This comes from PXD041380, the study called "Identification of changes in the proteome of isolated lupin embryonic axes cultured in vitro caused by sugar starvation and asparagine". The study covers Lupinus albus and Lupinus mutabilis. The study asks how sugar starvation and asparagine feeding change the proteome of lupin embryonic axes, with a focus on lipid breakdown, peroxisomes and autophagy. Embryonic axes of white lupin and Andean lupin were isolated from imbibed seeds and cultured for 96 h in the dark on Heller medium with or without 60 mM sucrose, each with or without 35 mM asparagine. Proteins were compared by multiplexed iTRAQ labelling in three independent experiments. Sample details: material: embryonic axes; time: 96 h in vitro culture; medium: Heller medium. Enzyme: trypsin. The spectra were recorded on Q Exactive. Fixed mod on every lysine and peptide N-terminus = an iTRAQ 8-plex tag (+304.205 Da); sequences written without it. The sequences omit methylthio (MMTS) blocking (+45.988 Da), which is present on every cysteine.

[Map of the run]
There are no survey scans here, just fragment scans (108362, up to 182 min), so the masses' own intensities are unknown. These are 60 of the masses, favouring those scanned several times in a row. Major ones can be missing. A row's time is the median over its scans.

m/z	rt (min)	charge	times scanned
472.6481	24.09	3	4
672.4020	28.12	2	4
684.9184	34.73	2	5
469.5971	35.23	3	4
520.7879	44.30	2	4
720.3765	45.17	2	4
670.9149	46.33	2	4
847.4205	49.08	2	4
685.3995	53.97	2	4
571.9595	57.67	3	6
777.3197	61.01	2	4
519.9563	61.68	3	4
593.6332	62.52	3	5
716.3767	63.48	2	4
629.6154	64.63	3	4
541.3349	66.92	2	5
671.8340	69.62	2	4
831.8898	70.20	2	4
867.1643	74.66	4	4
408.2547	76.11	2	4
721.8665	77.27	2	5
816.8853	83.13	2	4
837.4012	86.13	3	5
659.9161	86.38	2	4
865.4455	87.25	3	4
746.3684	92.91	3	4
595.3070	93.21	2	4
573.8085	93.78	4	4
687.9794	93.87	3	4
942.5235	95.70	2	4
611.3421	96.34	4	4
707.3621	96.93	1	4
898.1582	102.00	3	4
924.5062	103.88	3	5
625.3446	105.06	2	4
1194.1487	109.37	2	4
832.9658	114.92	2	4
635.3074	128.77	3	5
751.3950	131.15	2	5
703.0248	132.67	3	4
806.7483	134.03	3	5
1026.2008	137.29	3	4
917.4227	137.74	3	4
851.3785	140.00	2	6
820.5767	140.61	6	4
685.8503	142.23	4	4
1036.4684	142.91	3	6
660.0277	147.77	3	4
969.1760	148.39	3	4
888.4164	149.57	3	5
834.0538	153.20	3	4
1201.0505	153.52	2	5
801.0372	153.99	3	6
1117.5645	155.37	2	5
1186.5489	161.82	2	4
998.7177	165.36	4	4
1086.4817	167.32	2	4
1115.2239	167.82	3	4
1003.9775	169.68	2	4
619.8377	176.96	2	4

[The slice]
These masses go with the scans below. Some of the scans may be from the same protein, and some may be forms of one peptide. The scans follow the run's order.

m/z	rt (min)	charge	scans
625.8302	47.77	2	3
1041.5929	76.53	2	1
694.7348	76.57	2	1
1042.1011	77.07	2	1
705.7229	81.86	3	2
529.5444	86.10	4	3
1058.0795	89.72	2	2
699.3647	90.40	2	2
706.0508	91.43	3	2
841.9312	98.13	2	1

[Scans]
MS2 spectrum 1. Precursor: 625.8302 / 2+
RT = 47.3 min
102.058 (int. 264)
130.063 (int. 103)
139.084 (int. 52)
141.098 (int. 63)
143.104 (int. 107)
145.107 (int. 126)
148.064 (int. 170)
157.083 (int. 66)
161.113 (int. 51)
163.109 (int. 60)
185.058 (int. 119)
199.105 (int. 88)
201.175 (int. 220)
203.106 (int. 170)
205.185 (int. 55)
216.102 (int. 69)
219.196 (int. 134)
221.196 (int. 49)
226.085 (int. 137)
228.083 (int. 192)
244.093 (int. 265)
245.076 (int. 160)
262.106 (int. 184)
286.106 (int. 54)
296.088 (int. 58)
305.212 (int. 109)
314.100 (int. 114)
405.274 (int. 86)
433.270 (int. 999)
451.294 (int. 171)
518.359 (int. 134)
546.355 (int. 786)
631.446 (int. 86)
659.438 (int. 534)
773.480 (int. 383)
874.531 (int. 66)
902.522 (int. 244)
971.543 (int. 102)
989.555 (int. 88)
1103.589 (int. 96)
Sequence: QLLNESNE
Probability correct: 99%
Protein: Putative triose-phosphate isomerase (Lalb_Chr24g0394141, A0A6A4NG99, Lupinus albus)
Identified fragments:
244.093,y2-H2O
245.076,y2-NH3
262.106,y2
305.212,intact tag
405.274,a1
433.270,b1
518.359,a2
546.355,b2
631.446,a3
659.438,b3
773.480,b4
874.531,a5
902.522,b5
971.543,b6-H2O
989.555,b6
1103.589,b7

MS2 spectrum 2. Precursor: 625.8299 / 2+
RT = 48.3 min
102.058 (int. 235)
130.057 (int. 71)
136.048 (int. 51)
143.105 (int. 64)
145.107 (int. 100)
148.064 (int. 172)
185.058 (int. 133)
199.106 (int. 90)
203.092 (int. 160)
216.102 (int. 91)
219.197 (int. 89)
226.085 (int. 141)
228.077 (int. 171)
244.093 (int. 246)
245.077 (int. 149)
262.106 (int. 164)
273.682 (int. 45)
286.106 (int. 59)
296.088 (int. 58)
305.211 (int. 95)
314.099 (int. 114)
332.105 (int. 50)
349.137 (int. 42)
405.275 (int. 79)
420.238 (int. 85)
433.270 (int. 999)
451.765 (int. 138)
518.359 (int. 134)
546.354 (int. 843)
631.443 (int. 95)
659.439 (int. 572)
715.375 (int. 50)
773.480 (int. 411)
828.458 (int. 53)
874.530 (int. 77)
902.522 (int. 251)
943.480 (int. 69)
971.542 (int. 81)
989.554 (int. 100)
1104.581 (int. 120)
The same precursor as scan 1. Recurring here: that scan's b1, b2, b3, b4, b5, b6 and y2.
Sequence: QLLNESNE
Probability correct: 99%
Protein: Putative triose-phosphate isomerase (Lalb_Chr24g0394141, A0A6A4NG99, Lupinus albus)
Identified fragments:
244.093,y2-H2O
245.077,y2-NH3
262.106,y2
305.211,intact tag
332.105,y3-NH3
349.137,y3
405.275,a1
433.270,b1
518.359,a2
546.354,b2
631.443,a3
659.439,b3
773.480,b4
874.530,a5
902.522,b5
971.542,b6-H2O
989.554,b6

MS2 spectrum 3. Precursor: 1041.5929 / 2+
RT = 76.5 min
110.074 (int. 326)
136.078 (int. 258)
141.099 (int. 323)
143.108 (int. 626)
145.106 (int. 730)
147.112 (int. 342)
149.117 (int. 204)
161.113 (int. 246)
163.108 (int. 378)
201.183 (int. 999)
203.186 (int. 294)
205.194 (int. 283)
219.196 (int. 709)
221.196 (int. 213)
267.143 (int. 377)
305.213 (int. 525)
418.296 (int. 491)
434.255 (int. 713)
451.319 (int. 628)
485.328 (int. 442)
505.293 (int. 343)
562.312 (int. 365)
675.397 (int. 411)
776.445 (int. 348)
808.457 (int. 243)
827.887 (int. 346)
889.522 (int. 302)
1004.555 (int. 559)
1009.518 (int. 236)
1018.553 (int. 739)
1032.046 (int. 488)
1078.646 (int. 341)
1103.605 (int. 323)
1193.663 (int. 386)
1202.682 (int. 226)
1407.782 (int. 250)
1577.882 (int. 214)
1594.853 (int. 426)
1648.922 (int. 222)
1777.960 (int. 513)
Sequence: EAGITLN[Deamidated]VVAEQTK
Probability correct: 99%
Protein: Putative triose-phosphate isomerase (Lalb_Chr24g0394141, A0A6A4NG99, Lupinus albus)
Identified fragments:
305.213,intact tag
434.255,b1
451.319,y1
505.293,b2
562.312,b3
675.397,b4
776.445,b5
889.522,b6
1004.555,b7
1078.646,y7
1103.605,b8
1193.663,y8
1202.682,b9
1407.782,y10
1577.882,y12
1648.922,y13

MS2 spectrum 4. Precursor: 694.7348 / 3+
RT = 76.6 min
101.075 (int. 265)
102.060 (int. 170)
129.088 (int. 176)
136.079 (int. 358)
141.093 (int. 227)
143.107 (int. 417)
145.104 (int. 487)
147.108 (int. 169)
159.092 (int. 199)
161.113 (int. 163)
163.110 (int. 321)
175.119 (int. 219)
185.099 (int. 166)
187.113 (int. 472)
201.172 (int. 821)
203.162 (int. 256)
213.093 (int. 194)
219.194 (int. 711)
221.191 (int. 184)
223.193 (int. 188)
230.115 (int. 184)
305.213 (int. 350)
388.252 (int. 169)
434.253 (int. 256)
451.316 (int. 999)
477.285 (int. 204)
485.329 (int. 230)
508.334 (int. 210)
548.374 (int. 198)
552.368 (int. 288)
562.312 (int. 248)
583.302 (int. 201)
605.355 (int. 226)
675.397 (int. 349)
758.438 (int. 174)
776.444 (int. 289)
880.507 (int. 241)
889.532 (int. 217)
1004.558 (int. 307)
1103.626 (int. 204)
Same neutral mass as scan 3, at another charge and at about the same time. Shared peaks include that scan's b1, b3, b4, b5, b6, b7, b8 and y1.
Sequence: EAGITLN[Deamidated]VVAEQTK
Probability correct: 99%
Protein: Putative triose-phosphate isomerase (Lalb_Chr24g0394141, A0A6A4NG99, Lupinus albus)
Identified fragments:
305.213,intact tag
434.253,b1
451.316,y1
552.368,y2
562.312,b3
675.397,b4
758.438,b5-H2O
776.444,b5
880.507,y5
889.532,b6
1004.558,b7
1103.626,b8

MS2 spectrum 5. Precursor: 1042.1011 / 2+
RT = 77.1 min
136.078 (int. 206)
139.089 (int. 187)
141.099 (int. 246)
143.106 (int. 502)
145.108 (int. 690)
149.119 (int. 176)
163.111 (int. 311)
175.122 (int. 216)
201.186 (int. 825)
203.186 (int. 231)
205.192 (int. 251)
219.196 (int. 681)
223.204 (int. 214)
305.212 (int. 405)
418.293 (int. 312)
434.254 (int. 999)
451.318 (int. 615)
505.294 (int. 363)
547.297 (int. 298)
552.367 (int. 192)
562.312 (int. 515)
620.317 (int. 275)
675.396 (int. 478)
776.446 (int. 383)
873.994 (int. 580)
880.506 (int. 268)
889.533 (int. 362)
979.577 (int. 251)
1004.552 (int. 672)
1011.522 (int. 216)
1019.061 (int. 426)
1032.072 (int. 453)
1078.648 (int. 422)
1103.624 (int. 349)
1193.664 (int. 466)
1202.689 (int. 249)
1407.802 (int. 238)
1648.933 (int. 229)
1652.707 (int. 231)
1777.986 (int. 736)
Sequence: EAGITLN[Deamidated]VVAEQTK at M+1
Probability correct: 90%
Protein: Putative triose-phosphate isomerase (Lalb_Chr24g0394141, A0A6A4NG99, Lupinus albus)
Identified fragments:
305.212,intact tag
434.254,b1
451.318,y1
505.294,b2
552.367,y2
562.312,b3
675.396,b4
776.446,b5
880.506,y5
889.533,b6
979.577,y6
1004.552,b7
1078.648,y7
1103.624,b8
1193.664,y8
1202.689,b9
1407.802,y10
1648.933,y13

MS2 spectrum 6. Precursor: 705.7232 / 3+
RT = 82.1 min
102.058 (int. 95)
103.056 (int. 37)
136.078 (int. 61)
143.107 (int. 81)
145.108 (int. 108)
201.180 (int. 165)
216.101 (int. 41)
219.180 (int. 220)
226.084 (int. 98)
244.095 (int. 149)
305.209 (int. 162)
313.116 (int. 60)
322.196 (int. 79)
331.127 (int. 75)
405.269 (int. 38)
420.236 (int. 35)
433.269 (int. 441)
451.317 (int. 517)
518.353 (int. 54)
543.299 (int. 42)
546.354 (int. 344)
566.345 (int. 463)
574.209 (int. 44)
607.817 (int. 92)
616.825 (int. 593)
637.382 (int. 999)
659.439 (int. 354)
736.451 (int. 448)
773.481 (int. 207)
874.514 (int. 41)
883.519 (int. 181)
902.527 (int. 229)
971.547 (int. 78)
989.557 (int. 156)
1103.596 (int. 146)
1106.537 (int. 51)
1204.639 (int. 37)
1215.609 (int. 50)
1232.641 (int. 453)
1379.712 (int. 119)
Compared with scan 1, the neutral mass is about 864.50 Da heavier. Shared peaks include that scan's b1, b2, b3, b4, b5, b6 and b7.
Sequence: QLLNESNEFVADK
Probability correct: 99%
Protein: Putative triose-phosphate isomerase (Lalb_Chr24g0394141, A0A6A4NG99, Lupinus albus)
Identified fragments:
313.116,internal NES-H2O
331.127,internal NES
433.269,b1
451.317,y1
546.354,b2
566.345,y2
637.382,y3
659.439,b3
736.451,y4
773.481,b4
883.519,y5
902.527,b5
971.547,b6-H2O
989.557,b6
1103.596,b7
1204.639,a8
1215.609,b8-NH3
1232.641,b8
1379.712,b9

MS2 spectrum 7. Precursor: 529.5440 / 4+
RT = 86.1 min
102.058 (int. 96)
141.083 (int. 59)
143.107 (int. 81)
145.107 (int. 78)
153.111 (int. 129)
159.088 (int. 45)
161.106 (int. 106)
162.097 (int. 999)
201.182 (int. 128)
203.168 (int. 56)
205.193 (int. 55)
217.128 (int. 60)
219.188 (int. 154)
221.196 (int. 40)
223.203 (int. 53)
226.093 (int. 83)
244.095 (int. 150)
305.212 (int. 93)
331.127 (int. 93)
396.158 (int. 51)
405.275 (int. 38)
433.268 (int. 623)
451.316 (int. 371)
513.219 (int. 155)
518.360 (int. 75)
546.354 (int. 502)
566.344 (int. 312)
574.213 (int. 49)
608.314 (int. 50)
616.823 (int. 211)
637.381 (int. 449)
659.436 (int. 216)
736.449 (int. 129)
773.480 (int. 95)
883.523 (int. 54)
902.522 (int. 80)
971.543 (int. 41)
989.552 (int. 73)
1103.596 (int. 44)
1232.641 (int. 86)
Same neutral mass as scan 6, in a different charge state, but 4 min later. The peaks in common include scan 6's b6, b7, b8, y1, y2, y3, y4 and y5.
Sequence: QLLNESNEFVADK
Probability correct: 99%
Protein: Putative triose-phosphate isomerase (Lalb_Chr24g0394141, A0A6A4NG99, Lupinus albus)
Identified fragments:
305.212,intact tag
405.275,a1
433.268,b1
451.316,y1
518.360,a2
546.354,b2
566.344,y2
637.381,y3
659.436,b3
736.449,y4
773.480,b4
883.523,y5
902.522,b5
971.543,b6-H2O
989.552,b6
1103.596,b7
1232.641,b8

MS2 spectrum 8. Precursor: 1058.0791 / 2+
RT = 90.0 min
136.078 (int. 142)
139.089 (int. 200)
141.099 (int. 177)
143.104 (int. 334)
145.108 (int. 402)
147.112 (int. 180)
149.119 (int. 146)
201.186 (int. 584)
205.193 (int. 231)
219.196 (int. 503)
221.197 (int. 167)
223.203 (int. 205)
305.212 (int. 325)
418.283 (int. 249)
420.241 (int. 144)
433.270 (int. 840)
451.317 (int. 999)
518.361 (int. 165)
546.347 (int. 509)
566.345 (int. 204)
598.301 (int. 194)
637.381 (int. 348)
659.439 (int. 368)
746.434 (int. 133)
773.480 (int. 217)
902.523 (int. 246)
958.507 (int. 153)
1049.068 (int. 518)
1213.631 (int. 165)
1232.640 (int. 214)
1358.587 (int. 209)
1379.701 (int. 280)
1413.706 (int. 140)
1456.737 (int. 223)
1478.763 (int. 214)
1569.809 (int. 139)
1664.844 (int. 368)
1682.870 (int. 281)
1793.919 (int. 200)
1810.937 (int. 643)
Same neutral mass as scan 7, at another charge, but 4 min later. Shared peaks include scan 7's b2, b3, b4, b5, b8, y1, y2 and y3.
Sequence: QLLNESNEFVADK
Probability correct: 99%
Protein: Putative triose-phosphate isomerase (Lalb_Chr24g0394141, A0A6A4NG99, Lupinus albus)
Identified fragments:
305.212,intact tag
433.270,b1
451.317,y1
518.361,a2
546.347,b2
566.345,y2
637.381,y3
659.439,b3
773.480,b4
902.523,b5
1049.068,parent-H2O 2+
1213.631,y8
1232.640,b8
1379.701,b9
1456.737,y10
1478.763,b10
1569.809,y11
1664.844,b12
1682.870,y12

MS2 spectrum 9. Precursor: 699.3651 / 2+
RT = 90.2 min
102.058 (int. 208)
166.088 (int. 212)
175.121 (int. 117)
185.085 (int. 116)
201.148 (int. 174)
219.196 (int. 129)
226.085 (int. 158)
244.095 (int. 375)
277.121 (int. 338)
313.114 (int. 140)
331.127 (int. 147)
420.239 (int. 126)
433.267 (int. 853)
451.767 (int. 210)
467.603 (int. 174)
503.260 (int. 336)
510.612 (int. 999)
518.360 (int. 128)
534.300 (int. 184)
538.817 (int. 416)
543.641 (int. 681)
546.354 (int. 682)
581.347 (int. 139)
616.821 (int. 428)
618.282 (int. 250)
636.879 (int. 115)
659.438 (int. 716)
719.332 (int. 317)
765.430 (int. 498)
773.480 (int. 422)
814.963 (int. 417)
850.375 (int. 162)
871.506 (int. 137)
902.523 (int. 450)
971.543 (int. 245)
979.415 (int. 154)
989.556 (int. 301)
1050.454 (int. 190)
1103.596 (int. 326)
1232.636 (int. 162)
Relative to scan 1, this peptide measures about 147.07 Da heavier. Recurring here: that scan's b1, b2, b3, b4, b5, b6 and b7.
Sequence: QLLNESNEF
Probability correct: 99%
Protein: Putative triose-phosphate isomerase (Lalb_Chr24g0394141, A0A6A4NG99, Lupinus albus)
Identified fragments:
166.088,y1
277.121,y2-H2O
313.114,internal NES-H2O
331.127,internal NES
433.267,b1
518.360,a2
546.354,b2
659.438,b3
773.480,b4
902.523,b5
971.543,b6-H2O
989.556,b6
1103.596,b7
1232.636,b8

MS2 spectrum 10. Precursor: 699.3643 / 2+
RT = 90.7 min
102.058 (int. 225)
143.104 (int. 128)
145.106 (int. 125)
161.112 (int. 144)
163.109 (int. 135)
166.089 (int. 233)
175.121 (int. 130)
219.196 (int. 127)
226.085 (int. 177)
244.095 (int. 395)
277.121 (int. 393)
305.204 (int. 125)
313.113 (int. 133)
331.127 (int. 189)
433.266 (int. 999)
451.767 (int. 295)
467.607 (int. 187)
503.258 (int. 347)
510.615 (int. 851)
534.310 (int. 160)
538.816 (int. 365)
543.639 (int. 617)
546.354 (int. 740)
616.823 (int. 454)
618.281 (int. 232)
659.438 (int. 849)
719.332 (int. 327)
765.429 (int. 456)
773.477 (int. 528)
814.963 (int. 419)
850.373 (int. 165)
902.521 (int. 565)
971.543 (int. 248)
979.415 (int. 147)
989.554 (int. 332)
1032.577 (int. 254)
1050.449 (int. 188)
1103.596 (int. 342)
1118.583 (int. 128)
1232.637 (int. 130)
Same precursor as scan 9. The peaks in common include scan 9's b2, b3, b4, b5, b6, b7, b8 and y1.
Sequence: QLLNESNEF
Probability correct: 99%
Protein: Putative triose-phosphate isomerase (Lalb_Chr24g0394141, A0A6A4NG99, Lupinus albus)
Identified fragments:
166.089,y1
277.121,y2-H2O
433.266,b1
546.354,b2
659.438,b3
773.477,b4
902.521,b5
971.543,b6-H2O
989.554,b6
1103.596,b7
1232.637,b8

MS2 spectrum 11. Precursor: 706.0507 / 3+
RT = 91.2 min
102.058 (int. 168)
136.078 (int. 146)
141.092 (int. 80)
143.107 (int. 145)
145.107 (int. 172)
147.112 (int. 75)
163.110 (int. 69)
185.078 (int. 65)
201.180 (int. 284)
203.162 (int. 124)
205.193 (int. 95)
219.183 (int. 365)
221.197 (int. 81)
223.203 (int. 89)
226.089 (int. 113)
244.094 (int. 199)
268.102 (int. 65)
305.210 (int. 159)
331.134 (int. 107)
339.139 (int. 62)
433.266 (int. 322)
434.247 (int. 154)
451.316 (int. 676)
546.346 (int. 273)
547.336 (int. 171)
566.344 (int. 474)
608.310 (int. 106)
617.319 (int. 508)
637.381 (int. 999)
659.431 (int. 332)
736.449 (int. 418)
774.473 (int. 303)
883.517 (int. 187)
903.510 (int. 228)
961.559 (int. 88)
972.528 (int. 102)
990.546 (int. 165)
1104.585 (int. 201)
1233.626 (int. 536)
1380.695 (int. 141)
Compared with scan 6, this peptide measures about 0.98 Da heavier. The peaks in common include that scan's b1, b2, b3, y1, y2, y3, y4 and y5. Shifted by that mass: that scan's b4 to 774.473, b5 to 903.510, b6 to 990.546, b7 to 1104.585, b8 to 1233.626.
Sequence: QLLN[Deamidated]ESNEFVADK
Probability correct: 95%
Protein: Putative triose-phosphate isomerase (Lalb_Chr24g0394141, A0A6A4NG99, Lupinus albus)
Identified fragments:
244.094,internal NE
305.210,intact tag
433.266,b1
451.316,y1
546.346,b2
566.344,y2
637.381,y3
659.431,b3
736.449,y4
774.473,b4
883.517,y5
903.510,b5
972.528,b6-H2O
990.546,b6
1104.585,b7
1233.626,b8
1380.695,b9

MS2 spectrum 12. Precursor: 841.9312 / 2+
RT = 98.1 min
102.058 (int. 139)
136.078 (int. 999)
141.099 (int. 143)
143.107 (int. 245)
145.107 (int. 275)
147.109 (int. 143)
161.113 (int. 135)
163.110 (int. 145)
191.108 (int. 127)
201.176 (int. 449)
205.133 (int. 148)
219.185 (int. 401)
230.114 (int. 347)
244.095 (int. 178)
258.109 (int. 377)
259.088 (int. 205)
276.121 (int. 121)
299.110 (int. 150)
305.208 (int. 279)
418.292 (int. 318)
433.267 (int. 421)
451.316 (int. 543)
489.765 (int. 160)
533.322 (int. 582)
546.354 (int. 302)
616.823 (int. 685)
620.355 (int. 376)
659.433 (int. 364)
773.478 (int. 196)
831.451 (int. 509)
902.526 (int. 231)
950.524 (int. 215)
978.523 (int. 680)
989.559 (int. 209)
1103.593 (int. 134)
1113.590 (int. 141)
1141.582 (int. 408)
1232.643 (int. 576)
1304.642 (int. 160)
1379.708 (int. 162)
Compared with scan 9, the neutral mass is about 285.13 Da heavier. Shared peaks include scan 9's b1, b2, b3, b4, b5, b6, b7 and b8.
Sequence: QLLNESNEFVAD
Probability correct: 99%
Protein: Putative triose-phosphate isomerase (Lalb_Chr24g0394141, A0A6A4NG99, Lupinus albus)
Identified fragments:
433.267,b1
546.354,b2
659.433,b3
773.478,b4
902.526,b5
989.559,b6
1103.593,b7
1232.643,b8
1379.708,b9

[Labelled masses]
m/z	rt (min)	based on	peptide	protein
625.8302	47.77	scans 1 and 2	QLLNESNE	Putative triose-phosphate isomerase (A0A6A4NG99)
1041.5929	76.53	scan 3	EAGITLN[Deamidated]VVAEQTK	Putative triose-phosphate isomerase (A0A6A4NG99)
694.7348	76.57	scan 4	EAGITLN[Deamidated]VVAEQTK	Putative triose-phosphate isomerase (A0A6A4NG99)
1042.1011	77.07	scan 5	EAGITLN[Deamidated]VVAEQTK at M+1	Putative triose-phosphate isomerase (A0A6A4NG99)
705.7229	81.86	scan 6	QLLNESNEFVADK	Putative triose-phosphate isomerase (A0A6A4NG99)
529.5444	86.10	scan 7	QLLNESNEFVADK	Putative triose-phosphate isomerase (A0A6A4NG99)
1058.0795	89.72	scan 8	QLLNESNEFVADK	Putative triose-phosphate isomerase (A0A6A4NG99)
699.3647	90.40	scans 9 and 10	QLLNESNEF	Putative triose-phosphate isomerase (A0A6A4NG99)
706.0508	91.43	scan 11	QLLN[Deamidated]ESNEFVADK	Putative triose-phosphate isomerase (A0A6A4NG99)
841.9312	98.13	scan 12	QLLNESNEFVAD	Putative triose-phosphate isomerase (A0A6A4NG99)

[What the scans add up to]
- Scans 1, 2, 3, 4, 5, 6, 7, 8, 9, 10, 11 and 12: 5 peptides of Putative triose-phosphate isomerase (Lalb_Chr24g0394141, A0A6A4NG99, Lupinus albus). These scans cover residues 101-113 and 136-149 of its 253 residues.